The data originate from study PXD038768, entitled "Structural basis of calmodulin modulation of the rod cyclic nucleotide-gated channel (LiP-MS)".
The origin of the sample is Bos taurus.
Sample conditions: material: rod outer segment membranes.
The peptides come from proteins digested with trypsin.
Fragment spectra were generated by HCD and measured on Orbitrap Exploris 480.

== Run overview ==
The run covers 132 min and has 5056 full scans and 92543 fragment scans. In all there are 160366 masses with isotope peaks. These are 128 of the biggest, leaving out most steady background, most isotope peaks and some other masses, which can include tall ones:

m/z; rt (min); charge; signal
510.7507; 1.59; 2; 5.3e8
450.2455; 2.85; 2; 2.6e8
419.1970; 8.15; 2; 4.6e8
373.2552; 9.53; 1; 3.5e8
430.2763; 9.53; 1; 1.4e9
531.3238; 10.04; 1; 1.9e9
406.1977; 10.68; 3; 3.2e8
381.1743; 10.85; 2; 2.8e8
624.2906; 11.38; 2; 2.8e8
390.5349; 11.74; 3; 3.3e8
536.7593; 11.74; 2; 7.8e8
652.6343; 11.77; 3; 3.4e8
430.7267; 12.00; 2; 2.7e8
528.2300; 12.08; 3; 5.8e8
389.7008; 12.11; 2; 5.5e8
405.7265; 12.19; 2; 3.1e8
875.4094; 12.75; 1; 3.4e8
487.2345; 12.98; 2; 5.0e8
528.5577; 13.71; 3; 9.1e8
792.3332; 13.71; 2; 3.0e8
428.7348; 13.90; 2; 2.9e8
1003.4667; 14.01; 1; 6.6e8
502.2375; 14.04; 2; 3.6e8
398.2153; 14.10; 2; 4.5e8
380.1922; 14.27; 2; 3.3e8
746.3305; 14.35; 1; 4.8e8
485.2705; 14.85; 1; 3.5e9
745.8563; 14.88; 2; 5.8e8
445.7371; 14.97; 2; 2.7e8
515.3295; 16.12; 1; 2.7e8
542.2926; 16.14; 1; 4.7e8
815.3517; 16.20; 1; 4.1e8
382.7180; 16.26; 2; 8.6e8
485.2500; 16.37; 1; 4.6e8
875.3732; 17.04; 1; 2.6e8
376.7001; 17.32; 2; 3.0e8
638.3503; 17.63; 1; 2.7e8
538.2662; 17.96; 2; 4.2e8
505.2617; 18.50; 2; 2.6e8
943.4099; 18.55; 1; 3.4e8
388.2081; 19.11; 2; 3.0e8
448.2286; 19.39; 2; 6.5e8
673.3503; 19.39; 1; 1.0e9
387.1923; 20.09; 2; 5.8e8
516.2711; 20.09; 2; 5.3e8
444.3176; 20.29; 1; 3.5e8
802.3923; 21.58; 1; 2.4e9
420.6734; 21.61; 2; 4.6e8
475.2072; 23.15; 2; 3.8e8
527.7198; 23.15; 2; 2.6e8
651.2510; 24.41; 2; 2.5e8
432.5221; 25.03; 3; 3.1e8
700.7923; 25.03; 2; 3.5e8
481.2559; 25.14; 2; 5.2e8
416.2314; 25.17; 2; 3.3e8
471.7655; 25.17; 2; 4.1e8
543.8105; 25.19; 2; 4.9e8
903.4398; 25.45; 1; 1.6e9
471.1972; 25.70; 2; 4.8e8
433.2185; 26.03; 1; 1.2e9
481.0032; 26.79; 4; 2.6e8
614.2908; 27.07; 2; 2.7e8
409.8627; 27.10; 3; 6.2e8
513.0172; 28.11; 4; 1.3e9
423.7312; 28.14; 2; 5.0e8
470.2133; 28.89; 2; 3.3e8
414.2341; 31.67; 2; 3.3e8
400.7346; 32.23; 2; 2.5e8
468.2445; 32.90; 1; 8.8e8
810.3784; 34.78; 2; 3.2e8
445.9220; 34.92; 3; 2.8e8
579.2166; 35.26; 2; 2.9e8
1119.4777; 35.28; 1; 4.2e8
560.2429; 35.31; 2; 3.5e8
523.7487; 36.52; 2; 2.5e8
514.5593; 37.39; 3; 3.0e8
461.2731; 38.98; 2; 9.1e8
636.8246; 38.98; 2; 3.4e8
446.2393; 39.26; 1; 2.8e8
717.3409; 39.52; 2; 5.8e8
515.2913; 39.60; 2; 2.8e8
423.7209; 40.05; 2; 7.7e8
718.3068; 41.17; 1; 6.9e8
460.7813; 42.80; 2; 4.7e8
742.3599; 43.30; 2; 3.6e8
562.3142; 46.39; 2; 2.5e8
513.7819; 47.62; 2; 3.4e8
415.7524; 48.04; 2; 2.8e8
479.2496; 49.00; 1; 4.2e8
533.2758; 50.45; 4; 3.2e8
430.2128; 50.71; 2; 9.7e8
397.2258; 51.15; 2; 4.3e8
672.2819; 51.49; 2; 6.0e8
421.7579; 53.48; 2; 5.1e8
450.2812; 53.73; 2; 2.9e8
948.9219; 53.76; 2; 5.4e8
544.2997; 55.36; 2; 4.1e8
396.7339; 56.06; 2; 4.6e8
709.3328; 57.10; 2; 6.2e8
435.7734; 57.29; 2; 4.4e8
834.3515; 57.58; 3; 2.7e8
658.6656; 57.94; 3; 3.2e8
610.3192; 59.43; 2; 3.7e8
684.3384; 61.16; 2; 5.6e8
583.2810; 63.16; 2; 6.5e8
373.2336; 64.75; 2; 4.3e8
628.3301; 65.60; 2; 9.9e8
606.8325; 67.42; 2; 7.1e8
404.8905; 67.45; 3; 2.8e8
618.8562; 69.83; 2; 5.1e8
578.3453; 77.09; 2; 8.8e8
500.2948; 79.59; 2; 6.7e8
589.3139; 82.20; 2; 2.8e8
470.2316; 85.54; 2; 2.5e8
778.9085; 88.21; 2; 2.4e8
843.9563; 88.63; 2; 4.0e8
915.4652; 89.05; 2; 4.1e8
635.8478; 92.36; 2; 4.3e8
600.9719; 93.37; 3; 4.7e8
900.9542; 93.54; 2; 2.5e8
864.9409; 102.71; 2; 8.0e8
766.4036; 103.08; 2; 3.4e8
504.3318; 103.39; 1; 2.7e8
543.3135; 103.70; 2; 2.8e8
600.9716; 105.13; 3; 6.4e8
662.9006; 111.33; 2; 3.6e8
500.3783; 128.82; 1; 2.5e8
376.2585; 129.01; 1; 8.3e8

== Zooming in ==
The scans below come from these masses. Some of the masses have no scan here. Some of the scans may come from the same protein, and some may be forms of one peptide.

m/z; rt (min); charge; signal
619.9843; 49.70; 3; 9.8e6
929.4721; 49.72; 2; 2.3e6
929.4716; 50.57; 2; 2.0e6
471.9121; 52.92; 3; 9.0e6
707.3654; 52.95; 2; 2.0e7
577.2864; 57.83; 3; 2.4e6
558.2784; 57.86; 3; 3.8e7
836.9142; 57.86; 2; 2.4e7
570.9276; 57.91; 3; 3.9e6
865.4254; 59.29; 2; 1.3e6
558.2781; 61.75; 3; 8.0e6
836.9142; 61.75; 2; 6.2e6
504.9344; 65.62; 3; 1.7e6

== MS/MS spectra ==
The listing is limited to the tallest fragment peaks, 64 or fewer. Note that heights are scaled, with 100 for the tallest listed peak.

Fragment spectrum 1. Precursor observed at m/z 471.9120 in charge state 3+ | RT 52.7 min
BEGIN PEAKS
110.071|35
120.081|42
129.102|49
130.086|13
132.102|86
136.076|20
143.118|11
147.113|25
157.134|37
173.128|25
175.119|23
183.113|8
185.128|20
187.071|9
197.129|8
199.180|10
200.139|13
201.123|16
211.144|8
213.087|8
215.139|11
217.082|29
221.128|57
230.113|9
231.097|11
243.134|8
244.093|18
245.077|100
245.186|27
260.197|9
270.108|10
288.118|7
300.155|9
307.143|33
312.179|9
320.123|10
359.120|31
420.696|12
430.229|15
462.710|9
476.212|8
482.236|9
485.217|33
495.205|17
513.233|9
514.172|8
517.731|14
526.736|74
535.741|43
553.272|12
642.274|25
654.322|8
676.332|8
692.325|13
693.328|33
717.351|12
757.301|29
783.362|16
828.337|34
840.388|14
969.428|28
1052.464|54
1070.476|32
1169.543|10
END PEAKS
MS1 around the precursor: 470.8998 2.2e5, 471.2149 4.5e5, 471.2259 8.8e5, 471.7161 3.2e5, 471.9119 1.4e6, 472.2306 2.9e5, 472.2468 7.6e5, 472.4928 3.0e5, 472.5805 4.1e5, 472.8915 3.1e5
What it could be:
1. KSEHATEGETVIL | confident, 99%
Source protein: Basigin (BSG, F6RFP6)
Labelled peaks: H immonium = 110.071, y1 = 132.102, y2 = 245.186, internal TEG-H2O = 270.108, internal TEG = 288.118, b8^2 = 420.696, b9-H2O^2 = 476.212, b4 = 482.236, b9^2 = 485.217, b10-H2O^2 = 526.736, b10^2 = 535.741, b5 = 553.272, b6 = 654.322, b7 = 783.362, b8 = 840.388, b9 = 969.428, b10-H2O = 1052.464, b10 = 1070.476, b11 = 1169.543

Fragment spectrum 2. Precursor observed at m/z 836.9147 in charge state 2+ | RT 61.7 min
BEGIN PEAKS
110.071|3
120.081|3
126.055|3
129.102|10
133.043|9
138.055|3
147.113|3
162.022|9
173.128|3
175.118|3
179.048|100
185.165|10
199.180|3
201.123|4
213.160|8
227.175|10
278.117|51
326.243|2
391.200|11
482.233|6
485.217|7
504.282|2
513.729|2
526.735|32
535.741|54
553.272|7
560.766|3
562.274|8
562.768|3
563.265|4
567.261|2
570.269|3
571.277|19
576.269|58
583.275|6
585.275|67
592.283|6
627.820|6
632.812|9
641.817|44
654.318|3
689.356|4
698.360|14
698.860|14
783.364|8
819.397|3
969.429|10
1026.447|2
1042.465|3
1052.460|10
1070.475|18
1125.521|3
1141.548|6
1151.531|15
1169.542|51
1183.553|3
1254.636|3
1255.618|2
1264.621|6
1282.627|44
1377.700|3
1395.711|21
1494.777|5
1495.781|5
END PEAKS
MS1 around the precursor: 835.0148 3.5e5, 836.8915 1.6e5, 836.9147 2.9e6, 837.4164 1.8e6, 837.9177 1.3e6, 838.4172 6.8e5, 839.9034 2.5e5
Relative to scan 1, this peptide measures about 259.10 Da heavier. Shared peaks include scan 1's b5, b6, b7, b9, b9^2, b10, b10^2 and b11. Shifted by that mass: scan 1's y1 to 391.200 (y3 here), y2 to 504.282 (y4 here).
What it could be:
1. KSEHATEGETVILVC(cam) | confident, 99%
Source protein: Basigin (BSG, F6RFP6)
Labelled peaks: H immonium = 110.071, C(cam) immonium = 133.043, internal TV-CO = 173.128, y1 = 179.048, internal VI-CO = 185.165, internal IL-CO = 199.180, internal TV = 201.123, internal VI = 213.160, internal IL = 227.175, y2 = 278.117, internal VIL = 326.243, y3 = 391.200, b4 = 482.233, b9^2 = 485.217, y4 = 504.282, b10-H2O^2 = 526.735, b10^2 = 535.741, b5 = 553.272, b11-H2O^2 = 576.269, b11^2 = 585.275, b12-H2O^2 = 632.812, b12^2 = 641.817, b6 = 654.318, b13-H2O^2 = 689.356, b13^2 = 698.360, b13^2 13C = 698.860, b7 = 783.364, b9 = 969.429, b10-H2O = 1052.460, b10 = 1070.475, a11 = 1141.548, b11-H2O = 1151.531, b11 = 1169.542, a12 = 1254.636, b12-H2O = 1264.621, b12 = 1282.627, b13-H2O = 1377.700, b13 = 1395.711, b14 = 1494.777, b14 13C = 1495.781

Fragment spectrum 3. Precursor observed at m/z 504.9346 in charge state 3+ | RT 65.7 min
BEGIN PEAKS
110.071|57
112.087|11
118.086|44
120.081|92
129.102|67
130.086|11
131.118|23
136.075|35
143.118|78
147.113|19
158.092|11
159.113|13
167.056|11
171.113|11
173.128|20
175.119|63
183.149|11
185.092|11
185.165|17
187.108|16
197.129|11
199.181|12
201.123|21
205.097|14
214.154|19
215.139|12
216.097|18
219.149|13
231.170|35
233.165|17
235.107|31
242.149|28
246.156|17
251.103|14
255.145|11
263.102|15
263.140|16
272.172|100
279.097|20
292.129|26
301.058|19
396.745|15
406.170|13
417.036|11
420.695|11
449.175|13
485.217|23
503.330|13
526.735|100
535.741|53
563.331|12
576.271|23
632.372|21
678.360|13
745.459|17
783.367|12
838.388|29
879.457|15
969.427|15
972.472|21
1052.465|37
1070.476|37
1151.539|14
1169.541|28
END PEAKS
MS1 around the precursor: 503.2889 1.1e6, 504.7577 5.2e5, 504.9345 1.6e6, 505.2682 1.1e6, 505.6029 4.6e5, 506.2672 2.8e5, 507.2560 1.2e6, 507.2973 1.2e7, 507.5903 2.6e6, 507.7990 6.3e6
Relative to scan 1, the neutral mass is about 99.07 Da heavier. The peaks in common include scan 1's b7, b8^2, b9, b9^2, b10, b10^2 and b11. Shifted by that mass: that scan's y1 to 231.170 (y2 here).
What it could be:
1. KSEHATEGETVILV | confident, 99%
Source protein: Basigin (BSG, F6RFP6)
Labelled peaks: H immonium = 110.071, y1 = 118.086, y2 = 231.170, b8^2 = 420.695, b9^2 = 485.217, b10-H2O^2 = 526.735, b10^2 = 535.741, b11-H2O^2 = 576.271, b7 = 783.367, b9 = 969.427, b10-H2O = 1052.465, b10 = 1070.476, b11-H2O = 1151.539, b11 = 1169.541

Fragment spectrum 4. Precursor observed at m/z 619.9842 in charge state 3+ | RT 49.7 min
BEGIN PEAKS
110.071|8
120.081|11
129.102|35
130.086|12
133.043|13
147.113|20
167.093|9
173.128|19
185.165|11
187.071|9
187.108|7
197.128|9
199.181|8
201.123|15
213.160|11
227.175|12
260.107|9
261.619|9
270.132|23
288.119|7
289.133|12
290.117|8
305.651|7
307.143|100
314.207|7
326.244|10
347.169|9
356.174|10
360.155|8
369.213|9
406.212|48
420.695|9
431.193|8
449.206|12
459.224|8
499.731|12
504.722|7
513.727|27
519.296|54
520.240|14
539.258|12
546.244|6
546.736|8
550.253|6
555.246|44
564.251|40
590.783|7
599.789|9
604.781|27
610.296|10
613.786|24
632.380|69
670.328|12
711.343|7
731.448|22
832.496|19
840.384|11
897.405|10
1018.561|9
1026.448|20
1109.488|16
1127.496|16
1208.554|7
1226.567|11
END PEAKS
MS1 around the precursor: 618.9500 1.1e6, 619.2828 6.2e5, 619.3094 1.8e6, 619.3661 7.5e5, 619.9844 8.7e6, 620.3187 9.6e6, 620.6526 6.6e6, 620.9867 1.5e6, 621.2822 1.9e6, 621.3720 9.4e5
What it could be:
1. KSEH(cam)ATEGETVILVC(cam)K | possible, 40%
2. (cam)-KSEHATEGETVILVC(cam)K | unlikely, 25%
The fragments leave the site open.
Source protein: Basigin (BSG, F6RFP6), if the peptide is right
Labelled peaks, assuming the first: H immonium = 110.071, y1-H2O = 129.102, y1-NH3 = 130.086, C(cam) immonium = 133.043, y1 = 147.113, internal TV-CO = 173.128, internal VI-CO = 185.165, internal EG = 187.071, internal IL-CO = 199.181, internal TV = 201.123, internal VI = 213.160, internal IL = 227.175, internal VC(cam) = 260.107, b4-NH3^2 = 261.619, b4^2 = 270.132, internal TEG = 288.119, y2-H2O = 289.133, y2-NH3 = 290.117, b5^2 = 305.651, y2 = 307.143, internal TVI = 314.207, internal VIL = 326.244, b6-H2O^2 = 347.169, b6^2 = 356.174, y3 = 406.212, b7^2 = 420.695, b8^2 = 449.206, b9-H2O^2 = 504.722, b9^2 = 513.727, y4 = 519.296, b4 = 539.258, b10-H2O^2 = 555.246, b10^2 = 564.251, b11-H2O^2 = 604.781, b5 = 610.296, b11^2 = 613.786, y5 = 632.380, b12^2 = 670.328, b6 = 711.343, y6 = 731.448, y7 = 832.496, b7 = 840.384, b8 = 897.405, y9 = 1018.561, b9 = 1026.448, b10-H2O = 1109.488, b10 = 1127.496, b11-H2O = 1208.554, b11 = 1226.567

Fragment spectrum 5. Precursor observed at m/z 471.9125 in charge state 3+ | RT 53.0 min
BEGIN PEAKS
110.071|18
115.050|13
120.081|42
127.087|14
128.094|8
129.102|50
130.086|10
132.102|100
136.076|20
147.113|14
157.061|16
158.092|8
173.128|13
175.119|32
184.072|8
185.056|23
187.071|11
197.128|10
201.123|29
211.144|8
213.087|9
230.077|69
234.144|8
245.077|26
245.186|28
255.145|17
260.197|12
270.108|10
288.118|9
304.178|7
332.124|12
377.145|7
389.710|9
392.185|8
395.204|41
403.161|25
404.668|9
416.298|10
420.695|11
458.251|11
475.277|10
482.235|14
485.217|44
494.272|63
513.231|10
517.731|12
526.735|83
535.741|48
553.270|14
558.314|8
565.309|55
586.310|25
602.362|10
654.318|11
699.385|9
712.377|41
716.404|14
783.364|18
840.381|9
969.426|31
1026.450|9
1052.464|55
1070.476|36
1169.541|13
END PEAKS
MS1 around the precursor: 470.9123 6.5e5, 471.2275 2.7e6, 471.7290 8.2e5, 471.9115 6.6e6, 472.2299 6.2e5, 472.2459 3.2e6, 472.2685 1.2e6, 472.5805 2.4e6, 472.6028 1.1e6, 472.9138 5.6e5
Same precursor as scan 1 and at about the same time. Recurring here: scan 1's b8^2, b9, b9^2, b10, b10^2, b11, y1 and y2.
What it could be:
1. KSEHATEGETVIL | confident, 99%
Source protein: Basigin (BSG, F6RFP6)
Labelled peaks: H immonium = 110.071, y1 = 132.102, y2 = 245.186, internal TEG-H2O = 270.108, internal TEG = 288.118, b7^2 = 392.185, b8^2 = 420.695, b4 = 482.235, b9^2 = 485.217, b10-H2O^2 = 526.735, b10^2 = 535.741, b5 = 553.270, b6 = 654.318, b7 = 783.364, b8 = 840.381, b9 = 969.426, b10-H2O = 1052.464, b10 = 1070.476, b11 = 1169.541

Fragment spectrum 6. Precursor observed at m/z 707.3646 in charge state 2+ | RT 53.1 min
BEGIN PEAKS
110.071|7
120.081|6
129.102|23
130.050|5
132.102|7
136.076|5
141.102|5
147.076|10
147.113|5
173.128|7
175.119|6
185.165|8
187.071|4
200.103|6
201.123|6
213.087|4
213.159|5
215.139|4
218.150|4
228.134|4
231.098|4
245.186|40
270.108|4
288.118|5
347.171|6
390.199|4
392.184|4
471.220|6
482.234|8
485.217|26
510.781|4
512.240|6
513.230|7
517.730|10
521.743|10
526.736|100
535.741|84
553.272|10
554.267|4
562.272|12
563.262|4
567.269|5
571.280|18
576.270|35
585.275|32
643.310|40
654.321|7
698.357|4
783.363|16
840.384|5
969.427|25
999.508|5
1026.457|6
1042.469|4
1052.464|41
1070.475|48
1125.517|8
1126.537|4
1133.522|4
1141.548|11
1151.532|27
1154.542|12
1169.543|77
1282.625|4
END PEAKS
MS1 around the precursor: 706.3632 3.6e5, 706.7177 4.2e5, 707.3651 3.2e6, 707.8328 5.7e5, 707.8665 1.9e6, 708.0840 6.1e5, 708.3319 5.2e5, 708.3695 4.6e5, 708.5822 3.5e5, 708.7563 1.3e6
The same neutral mass as scan 1, at another charge and at about the same time. The peaks in common include that scan's b8, b9, b9^2, b10, b10^2, b11, y1 and y2.
What it could be:
1. KSEHATEGETVIL | confident, 99%
Source protein: Basigin (BSG, F6RFP6)
Labelled peaks: H immonium = 110.071, y1 = 132.102, internal TV-CO = 173.128, internal VI-CO = 185.165, internal EG = 187.071, internal TV = 201.123, internal TE-H2O = 213.087, internal VI = 213.159, internal TE = 231.098, y2 = 245.186, internal TEG-H2O = 270.108, internal TEG = 288.118, b7^2 = 392.184, b4 = 482.234, b9^2 = 485.217, b10-H2O^2 = 526.736, b10^2 = 535.741, b5 = 553.272, b11-H2O^2 = 576.270, b11^2 = 585.275, b6 = 654.321, p-H2O^2 = 698.357, b7 = 783.363, b8 = 840.384, b9 = 969.427, b10-H2O = 1052.464, b10 = 1070.475, a11 = 1141.548, b11-H2O = 1151.532, b11 = 1169.543, b12 = 1282.625

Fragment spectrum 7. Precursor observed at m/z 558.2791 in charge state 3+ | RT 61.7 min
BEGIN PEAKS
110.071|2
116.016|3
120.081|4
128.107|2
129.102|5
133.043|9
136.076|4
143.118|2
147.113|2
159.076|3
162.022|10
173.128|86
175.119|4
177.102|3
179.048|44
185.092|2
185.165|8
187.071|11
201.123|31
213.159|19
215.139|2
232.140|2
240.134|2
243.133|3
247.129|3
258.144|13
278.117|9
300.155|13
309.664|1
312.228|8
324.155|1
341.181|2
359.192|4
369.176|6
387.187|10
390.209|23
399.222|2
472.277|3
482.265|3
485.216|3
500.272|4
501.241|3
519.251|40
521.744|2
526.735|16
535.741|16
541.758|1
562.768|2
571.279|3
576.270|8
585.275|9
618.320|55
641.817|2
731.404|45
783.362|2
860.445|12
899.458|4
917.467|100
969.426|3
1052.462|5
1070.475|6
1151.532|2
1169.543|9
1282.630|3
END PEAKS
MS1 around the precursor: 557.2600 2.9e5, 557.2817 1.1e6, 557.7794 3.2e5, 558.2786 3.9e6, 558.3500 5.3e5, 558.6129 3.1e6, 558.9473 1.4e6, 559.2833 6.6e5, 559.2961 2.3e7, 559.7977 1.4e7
Same neutral mass as scan 2, in a different charge state and at about the same time. Shared peaks include scan 2's b10, b10^2, b11, b11^2, b12, b12^2, y1 and y2.
What it could be:
1. KSEHATEGETVILVC(cam) | confident, 98%
Source protein: Basigin (BSG, F6RFP6)
Labelled peaks: H immonium = 110.071, C(cam) immonium = 133.043, y1 = 179.048, y2 = 278.117, b9^2 = 485.216, b10-H2O^2 = 526.735, b10^2 = 535.741, b11-H2O^2 = 576.270, b11^2 = 585.275, b12^2 = 641.817, b7 = 783.362, b9 = 969.426, b10-H2O = 1052.462, b10 = 1070.475, b11-H2O = 1151.532, b11 = 1169.543, b12 = 1282.630

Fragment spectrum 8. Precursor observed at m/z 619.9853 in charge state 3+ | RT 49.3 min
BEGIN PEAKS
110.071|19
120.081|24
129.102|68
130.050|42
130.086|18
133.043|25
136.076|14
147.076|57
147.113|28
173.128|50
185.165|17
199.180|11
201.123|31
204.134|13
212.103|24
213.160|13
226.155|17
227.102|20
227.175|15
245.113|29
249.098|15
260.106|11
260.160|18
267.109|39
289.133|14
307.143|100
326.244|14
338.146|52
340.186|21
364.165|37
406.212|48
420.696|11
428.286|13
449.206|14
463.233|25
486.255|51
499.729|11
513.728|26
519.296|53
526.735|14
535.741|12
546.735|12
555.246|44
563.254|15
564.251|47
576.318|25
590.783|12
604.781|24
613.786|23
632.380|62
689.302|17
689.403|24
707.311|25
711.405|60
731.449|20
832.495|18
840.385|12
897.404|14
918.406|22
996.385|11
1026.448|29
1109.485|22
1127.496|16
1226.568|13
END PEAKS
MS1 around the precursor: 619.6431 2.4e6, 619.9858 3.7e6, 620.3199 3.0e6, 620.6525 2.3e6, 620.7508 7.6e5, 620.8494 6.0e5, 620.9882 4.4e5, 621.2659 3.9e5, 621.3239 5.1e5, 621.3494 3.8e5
What it could be:
1. KSEH(cam)ATEGETVILVC(cam)K | possible, 55%
2. KSEHATE(cam)GETVILVC(cam)K | unlikely, 5%
3. KSE(cam)HATEGETVILVC(cam)K | unlikely, 5%
The fragments leave the site open.
Source protein: Basigin (BSG, F6RFP6), if the peptide is right
Labelled peaks, assuming the first: H immonium = 110.071, y1-H2O = 129.102, y1-NH3 = 130.086, C(cam) immonium = 133.043, y1 = 147.113, y2-H2O = 289.133, y2 = 307.143, internal VIL = 326.244, y3 = 406.212, b7^2 = 420.696, b8^2 = 449.206, b9^2 = 513.728, y4 = 519.296, b10-H2O^2 = 555.246, b10^2 = 564.251, b11-H2O^2 = 604.781, b11^2 = 613.786, y5 = 632.380, y6 = 731.449, y7 = 832.495, b7 = 840.385, b8 = 897.404, b9 = 1026.448, b10-H2O = 1109.485, b10 = 1127.496, b11 = 1226.568

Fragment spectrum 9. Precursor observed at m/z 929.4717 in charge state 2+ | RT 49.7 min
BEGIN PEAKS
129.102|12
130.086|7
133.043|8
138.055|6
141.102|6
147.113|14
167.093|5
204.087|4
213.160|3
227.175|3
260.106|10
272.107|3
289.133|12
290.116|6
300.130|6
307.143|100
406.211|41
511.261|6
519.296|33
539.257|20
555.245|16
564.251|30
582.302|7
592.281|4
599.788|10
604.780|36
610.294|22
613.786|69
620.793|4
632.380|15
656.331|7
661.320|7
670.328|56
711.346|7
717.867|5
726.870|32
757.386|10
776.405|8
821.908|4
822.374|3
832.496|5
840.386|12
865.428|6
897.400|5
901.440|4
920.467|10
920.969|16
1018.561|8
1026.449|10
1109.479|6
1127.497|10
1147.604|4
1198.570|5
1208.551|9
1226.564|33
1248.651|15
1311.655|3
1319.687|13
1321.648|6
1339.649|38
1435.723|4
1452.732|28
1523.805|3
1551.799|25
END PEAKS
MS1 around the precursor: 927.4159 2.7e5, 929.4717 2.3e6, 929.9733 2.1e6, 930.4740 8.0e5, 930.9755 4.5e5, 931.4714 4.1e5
What it could be:
1. KSEH(cam)ATEGETVILVC(cam)K | likely, 75%
Source protein: Basigin (BSG, F6RFP6), if the peptide is right
Labelled peaks: y1-H2O = 129.102, y1-NH3 = 130.086, C(cam) immonium = 133.043, y1 = 147.113, internal VI = 213.160, internal IL = 227.175, internal VC(cam) = 260.106, y2-H2O = 289.133, y2-NH3 = 290.116, y2 = 307.143, y3 = 406.211, a4 = 511.261, y4 = 519.296, b4 = 539.257, b10-H2O^2 = 555.245, b10^2 = 564.251, a5 = 582.302, b5-H2O = 592.281, b11-H2O^2 = 604.780, b5 = 610.294, b11^2 = 613.786, y5 = 632.380, b12-H2O^2 = 661.320, b12^2 = 670.328, b6 = 711.346, b13-H2O^2 = 717.867, b13^2 = 726.870, y13^2 = 757.386, b14^2 = 776.405, y14^2 = 821.908, b7-H2O = 822.374, y7 = 832.496, b7 = 840.386, y15^2 = 865.428, b8 = 897.400, p-H2O^2 = 920.467, p-H2O^2 13C = 920.969, y9 = 1018.561, b9 = 1026.449, b10-H2O = 1109.479, b10 = 1127.497, y10 = 1147.604, a11 = 1198.570, b11-H2O = 1208.551, b11 = 1226.564, y11 = 1248.651, a12 = 1311.655, y12 = 1319.687, b12-H2O = 1321.648, b12 = 1339.649, b13 = 1452.732, a14 = 1523.805, b14 = 1551.799

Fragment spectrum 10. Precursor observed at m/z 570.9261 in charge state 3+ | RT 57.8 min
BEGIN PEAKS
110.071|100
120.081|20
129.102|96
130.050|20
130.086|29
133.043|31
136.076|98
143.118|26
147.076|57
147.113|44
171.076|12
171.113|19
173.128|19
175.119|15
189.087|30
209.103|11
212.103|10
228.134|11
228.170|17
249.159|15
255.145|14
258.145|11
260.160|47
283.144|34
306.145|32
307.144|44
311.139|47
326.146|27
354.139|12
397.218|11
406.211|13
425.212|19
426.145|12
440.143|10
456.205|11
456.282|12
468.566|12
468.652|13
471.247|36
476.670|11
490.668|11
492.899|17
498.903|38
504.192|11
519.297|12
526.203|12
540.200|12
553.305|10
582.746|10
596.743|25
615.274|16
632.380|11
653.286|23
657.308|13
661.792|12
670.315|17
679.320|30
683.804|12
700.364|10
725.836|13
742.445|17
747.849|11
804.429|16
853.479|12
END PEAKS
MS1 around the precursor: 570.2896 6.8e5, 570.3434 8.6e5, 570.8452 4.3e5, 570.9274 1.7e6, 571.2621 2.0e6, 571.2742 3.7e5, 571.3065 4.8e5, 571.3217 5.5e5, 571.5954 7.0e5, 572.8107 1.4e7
What it could be:
1. SEHATEGETVILVC(cam)K with a calcium ion in place of two protons (+37.947 Da); the site is not settled | probable, 90%
Source protein: Basigin (BSG, F6RFP6)
Labelled peaks: H immonium = 110.071, y1-H2O = 129.102, y1-NH3 = 130.086, C(cam) immonium = 133.043, y1 = 147.113, a2 = 189.087, y2 = 307.144, a3 = 326.146, b3 = 354.139, y3 = 406.211, b8^2 = 440.143, b9^2 = 490.668, y13^3 = 498.903, y4 = 519.297, b10^2 = 540.200, b11^2 = 596.743, y5 = 632.380, b12^2 = 653.286, y12-H2O^2 = 670.315, y12^2 = 679.320, y13^2 = 747.849

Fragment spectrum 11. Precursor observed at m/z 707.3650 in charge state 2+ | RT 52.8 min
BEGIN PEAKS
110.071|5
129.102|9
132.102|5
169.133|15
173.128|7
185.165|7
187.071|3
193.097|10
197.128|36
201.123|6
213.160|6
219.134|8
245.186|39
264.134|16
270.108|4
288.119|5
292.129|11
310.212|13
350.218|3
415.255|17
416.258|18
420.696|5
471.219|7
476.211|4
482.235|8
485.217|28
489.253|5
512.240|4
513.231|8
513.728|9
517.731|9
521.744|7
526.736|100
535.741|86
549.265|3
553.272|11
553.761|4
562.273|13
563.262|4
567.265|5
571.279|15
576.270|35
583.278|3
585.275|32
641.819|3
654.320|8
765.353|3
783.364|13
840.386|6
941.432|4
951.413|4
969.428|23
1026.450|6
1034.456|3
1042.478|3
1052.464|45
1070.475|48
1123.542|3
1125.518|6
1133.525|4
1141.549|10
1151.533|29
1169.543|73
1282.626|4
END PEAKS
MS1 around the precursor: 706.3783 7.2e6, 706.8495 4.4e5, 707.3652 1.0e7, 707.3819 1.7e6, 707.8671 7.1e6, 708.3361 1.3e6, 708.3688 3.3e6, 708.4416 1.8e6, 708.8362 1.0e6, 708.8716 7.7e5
The same neutral mass as scan 5, at another charge and at about the same time. Shared peaks include scan 5's b8^2, b9, b9^2, b10, b10^2, b11, y1 and y2.
What it could be:
1. KSEHATEGETVIL | confident, 99%
Source protein: Basigin (BSG, F6RFP6)
Labelled peaks: H immonium = 110.071, y1 = 132.102, internal TV-CO = 173.128, internal VI-CO = 185.165, internal EG = 187.071, internal TV = 201.123, internal VI = 213.160, y2 = 245.186, internal TEG-H2O = 270.108, internal TEG = 288.119, b8^2 = 420.696, b9-H2O^2 = 476.211, b4 = 482.235, b9^2 = 485.217, b10-H2O^2 = 526.736, b10^2 = 535.741, b5 = 553.272, b11-H2O^2 = 576.270, b11^2 = 585.275, b12^2 = 641.819, b6 = 654.320, b7-H2O = 765.353, b7 = 783.364, b8 = 840.386, a9 = 941.432, b9-H2O = 951.413, b9 = 969.428, a10 = 1042.478, b10-H2O = 1052.464, b10 = 1070.475, a11 = 1141.549, b11-H2O = 1151.533, b11 = 1169.543, b12 = 1282.626

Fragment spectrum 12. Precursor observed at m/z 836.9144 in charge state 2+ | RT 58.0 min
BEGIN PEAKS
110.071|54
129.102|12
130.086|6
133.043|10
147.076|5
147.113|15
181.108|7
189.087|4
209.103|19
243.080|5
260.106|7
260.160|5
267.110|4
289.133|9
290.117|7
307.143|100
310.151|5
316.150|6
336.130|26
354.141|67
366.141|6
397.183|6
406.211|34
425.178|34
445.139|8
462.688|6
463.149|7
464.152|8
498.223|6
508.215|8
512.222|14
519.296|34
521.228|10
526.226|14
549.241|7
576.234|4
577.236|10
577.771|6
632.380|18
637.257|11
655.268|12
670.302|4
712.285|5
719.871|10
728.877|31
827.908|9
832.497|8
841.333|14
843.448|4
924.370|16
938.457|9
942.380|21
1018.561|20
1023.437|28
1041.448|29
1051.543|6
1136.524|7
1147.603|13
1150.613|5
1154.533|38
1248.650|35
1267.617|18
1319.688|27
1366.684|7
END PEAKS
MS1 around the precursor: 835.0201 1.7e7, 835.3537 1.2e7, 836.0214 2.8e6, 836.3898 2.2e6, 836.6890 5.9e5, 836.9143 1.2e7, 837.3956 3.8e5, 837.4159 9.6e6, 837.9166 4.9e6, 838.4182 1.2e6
Against scan 10, the neutral mass is about 37.94 Da lighter. The peaks in common include scan 10's b3, y1, y2, y3, y4 and y5. Shifted by that mass, divided by the ion's charge: scan 10's b10^2 to 521.228, b11^2 to 577.771, y13^2 to 728.877.
What it could be:
1. SEHATEGETVILVC(cam)K | confident, 99%
Source protein: Basigin (BSG, F6RFP6)
Labelled peaks: H immonium = 110.071, y1-H2O = 129.102, y1-NH3 = 130.086, C(cam) immonium = 133.043, y1 = 147.113, internal HA-CO = 181.108, a2 = 189.087, internal HA = 209.103, internal VC(cam) = 260.106, internal EH = 267.110, y2-H2O = 289.133, y2-NH3 = 290.117, y2 = 307.143, internal HAT = 310.151, b3-H2O = 336.130, b3 = 354.141, a4 = 397.183, y3 = 406.211, b4 = 425.178, b9-H2O^2 = 462.688, b5-H2O = 508.215, b10-H2O^2 = 512.222, y4 = 519.296, b10^2 = 521.228, b5 = 526.226, b11^2 = 577.771, y5 = 632.380, b6-H2O = 637.257, b6 = 655.268, b7 = 712.285, y13-H2O^2 = 719.871, y13^2 = 728.877, p-H2O^2 = 827.908, y7 = 832.497, b8 = 841.333, b9-H2O = 924.370, b9 = 942.380, y9 = 1018.561, b10-H2O = 1023.437, b10 = 1041.448, b11-H2O = 1136.524, y10 = 1147.603, b11 = 1154.533, y11 = 1248.650, b12 = 1267.617, y12 = 1319.688, b13 = 1366.684

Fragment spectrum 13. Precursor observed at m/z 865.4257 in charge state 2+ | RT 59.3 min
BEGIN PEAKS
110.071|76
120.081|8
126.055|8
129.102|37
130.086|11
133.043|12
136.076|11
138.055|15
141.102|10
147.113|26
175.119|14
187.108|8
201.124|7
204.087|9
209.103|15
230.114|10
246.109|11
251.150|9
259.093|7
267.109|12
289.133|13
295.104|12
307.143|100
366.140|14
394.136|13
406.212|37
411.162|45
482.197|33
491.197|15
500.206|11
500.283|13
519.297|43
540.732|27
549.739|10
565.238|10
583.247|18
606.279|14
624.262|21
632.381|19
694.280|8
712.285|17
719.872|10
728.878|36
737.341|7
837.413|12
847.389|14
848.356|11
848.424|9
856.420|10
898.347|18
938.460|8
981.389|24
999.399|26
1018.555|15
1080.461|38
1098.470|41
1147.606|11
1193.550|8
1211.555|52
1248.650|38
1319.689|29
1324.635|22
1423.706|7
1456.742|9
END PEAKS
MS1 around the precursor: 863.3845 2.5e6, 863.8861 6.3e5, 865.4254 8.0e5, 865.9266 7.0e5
What it could be:
1. (cam)-SEHATEGETVILVC(cam)K | unlikely, 30%
2. SE(cam)HATEGETVILVC(cam)K | unlikely, 30%
The fragments leave the site open.
Source protein: Basigin (BSG, F6RFP6), if the peptide is right
Labelled peaks, assuming the first: H immonium = 110.071, y1-H2O = 129.102, y1-NH3 = 130.086, C(cam) immonium = 133.043, y1 = 147.113, internal TV = 201.124, internal HA = 209.103, a2 = 246.109, internal EH = 267.109, y2-H2O = 289.133, y2 = 307.143, y3 = 406.212, b3 = 411.162, b4 = 482.197, b9-H2O^2 = 491.197, b9^2 = 500.206, y4 = 519.297, b10-H2O^2 = 540.732, b10^2 = 549.739, b5-H2O = 565.238, b5 = 583.247, b11^2 = 606.279, y5 = 632.381, b6-H2O = 694.280, b6 = 712.285, y13-H2O^2 = 719.872, y13^2 = 728.878, p-H2O^2 = 856.420, b8 = 898.347, b9-H2O = 981.389, b9 = 999.399, y9 = 1018.555, b10-H2O = 1080.461, b10 = 1098.470, y10 = 1147.606, b11-H2O = 1193.550, b11 = 1211.555, y11 = 1248.650, y12 = 1319.689, b12 = 1324.635, b13 = 1423.706, y13 = 1456.742

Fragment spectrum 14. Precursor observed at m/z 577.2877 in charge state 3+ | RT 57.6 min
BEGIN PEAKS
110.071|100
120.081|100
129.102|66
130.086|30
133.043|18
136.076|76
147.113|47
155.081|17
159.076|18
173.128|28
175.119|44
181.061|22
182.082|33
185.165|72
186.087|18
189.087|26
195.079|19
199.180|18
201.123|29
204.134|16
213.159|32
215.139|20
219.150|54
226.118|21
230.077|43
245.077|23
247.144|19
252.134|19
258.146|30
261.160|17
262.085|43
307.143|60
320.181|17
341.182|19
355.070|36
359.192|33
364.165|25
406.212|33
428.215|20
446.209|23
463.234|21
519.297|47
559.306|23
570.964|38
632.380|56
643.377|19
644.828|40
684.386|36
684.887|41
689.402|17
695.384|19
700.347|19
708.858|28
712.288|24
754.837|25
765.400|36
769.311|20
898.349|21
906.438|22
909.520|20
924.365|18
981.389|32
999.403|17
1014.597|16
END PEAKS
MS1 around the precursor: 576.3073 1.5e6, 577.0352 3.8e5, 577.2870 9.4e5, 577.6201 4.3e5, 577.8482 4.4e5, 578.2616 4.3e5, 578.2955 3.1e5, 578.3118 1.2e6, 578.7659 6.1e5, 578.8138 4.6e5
Compared with scan 12, this peptide measures about 57.03 Da heavier. Recurring here: scan 12's y1, y2, y3, y4 and y5. Shifted by that mass: scan 12's b6 to 712.288, b7 to 769.311, b8 to 898.349, b9 to 999.403.
What it could be:
1. SEH(cam)ATEGETVILVC(cam)K | possible, 50%
2. (cam)-SEHATEGETVILVC(cam)K | unlikely, 10%
3. SEHATE(cam)GETVILVC(cam)K | unlikely, 5%
4. SE(cam)HATEGETVILVC(cam)K | unlikely, 5%
The fragments leave the site open.
Source protein: Basigin (BSG, F6RFP6), if the peptide is right
Labelled peaks, assuming the first: H immonium = 110.071, y1-H2O = 129.102, y1-NH3 = 130.086, C(cam) immonium = 133.043, y1 = 147.113, a2 = 189.087, y2 = 307.143, y3 = 406.212, y4 = 519.297, y5 = 632.380, b6 = 712.288, b7 = 769.311, b8 = 898.349, b9-H2O = 981.389, b9 = 999.403

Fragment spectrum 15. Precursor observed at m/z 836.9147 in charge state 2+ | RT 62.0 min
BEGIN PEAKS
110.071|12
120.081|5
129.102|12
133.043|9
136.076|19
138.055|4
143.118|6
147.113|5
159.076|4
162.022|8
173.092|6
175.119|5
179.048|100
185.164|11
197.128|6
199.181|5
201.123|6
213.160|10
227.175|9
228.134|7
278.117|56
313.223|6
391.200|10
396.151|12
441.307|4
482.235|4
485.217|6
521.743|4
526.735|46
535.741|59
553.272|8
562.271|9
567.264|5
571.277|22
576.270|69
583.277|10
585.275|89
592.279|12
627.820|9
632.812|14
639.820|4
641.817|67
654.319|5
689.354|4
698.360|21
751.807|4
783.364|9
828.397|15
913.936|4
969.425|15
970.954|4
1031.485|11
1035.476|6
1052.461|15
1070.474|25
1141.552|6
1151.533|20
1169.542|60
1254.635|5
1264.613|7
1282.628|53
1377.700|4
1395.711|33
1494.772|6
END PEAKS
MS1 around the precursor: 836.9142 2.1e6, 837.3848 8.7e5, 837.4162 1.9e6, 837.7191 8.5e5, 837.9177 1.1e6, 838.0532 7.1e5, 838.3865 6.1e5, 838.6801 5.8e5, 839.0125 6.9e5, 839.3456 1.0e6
The same precursor as scan 2 and at about the same time. Shared peaks include that scan's b12, b12^2, b13, b13^2, b14, y1, y2 and y3.
What it could be:
1. KSEHATEGETVILVC(cam) | confident, 99%
Source protein: Basigin (BSG, F6RFP6)
Labelled peaks: H immonium = 110.071, C(cam) immonium = 133.043, internal AT = 173.092, y1 = 179.048, internal VI-CO = 185.164, internal IL-CO = 199.181, internal TV = 201.123, internal VI = 213.160, internal IL = 227.175, y2 = 278.117, y3 = 391.200, b4 = 482.235, b9^2 = 485.217, b10-H2O^2 = 526.735, b10^2 = 535.741, b5 = 553.272, b11-H2O^2 = 576.270, b11^2 = 585.275, b12-H2O^2 = 632.812, b12^2 = 641.817, b6 = 654.319, b13-H2O^2 = 689.354, b13^2 = 698.360, b7 = 783.364, p-NH3^2 = 828.397, b9 = 969.425, b10-H2O = 1052.461, b10 = 1070.474, a11 = 1141.552, b11-H2O = 1151.533, b11 = 1169.542, a12 = 1254.635, b12-H2O = 1264.613, b12 = 1282.628, b13-H2O = 1377.700, b13 = 1395.711, b14 = 1494.772

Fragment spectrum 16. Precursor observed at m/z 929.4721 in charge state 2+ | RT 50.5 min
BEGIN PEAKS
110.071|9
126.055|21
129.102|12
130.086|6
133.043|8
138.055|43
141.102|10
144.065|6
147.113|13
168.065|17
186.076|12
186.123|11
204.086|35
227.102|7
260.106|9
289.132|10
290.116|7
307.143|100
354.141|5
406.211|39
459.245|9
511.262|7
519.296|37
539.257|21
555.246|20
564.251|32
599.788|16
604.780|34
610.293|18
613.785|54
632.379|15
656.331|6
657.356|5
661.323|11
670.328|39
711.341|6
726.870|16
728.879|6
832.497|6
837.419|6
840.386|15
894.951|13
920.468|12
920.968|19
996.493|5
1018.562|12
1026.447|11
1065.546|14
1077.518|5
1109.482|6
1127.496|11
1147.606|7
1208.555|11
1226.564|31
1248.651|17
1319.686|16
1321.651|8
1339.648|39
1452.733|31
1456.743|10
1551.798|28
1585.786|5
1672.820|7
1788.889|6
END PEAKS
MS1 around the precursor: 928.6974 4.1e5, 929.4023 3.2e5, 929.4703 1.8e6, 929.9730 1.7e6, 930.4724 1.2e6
Compared with scan 12, this peptide measures about 185.12 Da heavier. Shared peaks include that scan's y4, y5, y7, y9, y10, y11, y12 and y13^2. Moved by the same mass: that scan's b3 to 539.257 (b4 here), b4 to 610.293 (b5 here), b5 to 711.341 (b6 here), b6 to 840.386 (b7 here), b8 to 1026.447 (b9 here).
What it could be:
1. K(cam)SEHATEGETVILVC(cam)K | possible, 60%
2. (cam)-KSEHATEGETVILVC(cam)K | unlikely, 30%
The fragments leave the site open.
Source protein: Basigin (BSG, F6RFP6)
Labelled peaks, assuming the first: H immonium = 110.071, y1-H2O = 129.102, y1-NH3 = 130.086, C(cam) immonium = 133.043, y1 = 147.113, internal VC(cam) = 260.106, y2-H2O = 289.132, y2-NH3 = 290.116, y2 = 307.143, internal SEH = 354.141, y3 = 406.211, a4 = 511.262, y4 = 519.296, b4 = 539.257, b10-H2O^2 = 555.246, b10^2 = 564.251, b11-H2O^2 = 604.780, b5 = 610.293, b11^2 = 613.785, y5 = 632.379, b12-H2O^2 = 661.323, b12^2 = 670.328, b6 = 711.341, b13^2 = 726.870, y13^2 = 728.879, y7 = 832.497, b7 = 840.386, p-H2O^2 = 920.468, p-H2O^2 13C = 920.968, y9 = 1018.562, b9 = 1026.447, b10-H2O = 1109.482, b10 = 1127.496, y10 = 1147.606, b11-H2O = 1208.555, b11 = 1226.564, y11 = 1248.651, y12 = 1319.686, b12 = 1339.648, b13 = 1452.733, y13 = 1456.743, b14 = 1551.798, y14 = 1585.786, y15 = 1672.820

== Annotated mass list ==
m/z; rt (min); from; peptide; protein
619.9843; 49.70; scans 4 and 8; KSEH(cam)ATEGETVILVC(cam)K (uncertain); BSG, if the peptide is right
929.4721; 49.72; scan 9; KSEH(cam)ATEGETVILVC(cam)K (uncertain); BSG, if the peptide is right
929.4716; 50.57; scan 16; K(cam)SEHATEGETVILVC(cam)K (site uncertain); BSG
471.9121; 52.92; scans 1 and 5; KSEHATEGETVIL; BSG
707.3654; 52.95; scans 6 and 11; KSEHATEGETVIL; BSG
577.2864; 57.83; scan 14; SEH(cam)ATEGETVILVC(cam)K (uncertain); BSG, if the peptide is right
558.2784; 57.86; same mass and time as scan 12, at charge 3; SEHATEGETVILVC(cam)K; BSG
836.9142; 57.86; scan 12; SEHATEGETVILVC(cam)K; BSG
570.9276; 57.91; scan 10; SEHATEGETVILVC(cam)K plus a calcium ion in place of two protons (+37.947 Da), site not determined; BSG
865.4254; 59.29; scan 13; (cam)-SEHATEGETVILVC(cam)K (only a guess); BSG, if the peptide is right
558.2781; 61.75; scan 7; KSEHATEGETVILVC(cam); BSG
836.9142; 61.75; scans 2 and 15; KSEHATEGETVILVC(cam); BSG
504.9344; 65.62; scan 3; KSEHATEGETVILV; BSG

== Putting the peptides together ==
- Scans 1, 2, 3, 5, 6, 7, 10, 11, 12, 15 and 16: 5 peptides of Basigin (BSG, F6RFP6). These scans cover residues 161-176 of its 320 residues. Scans 4, 8, 9, 13 and 14 may belong here too.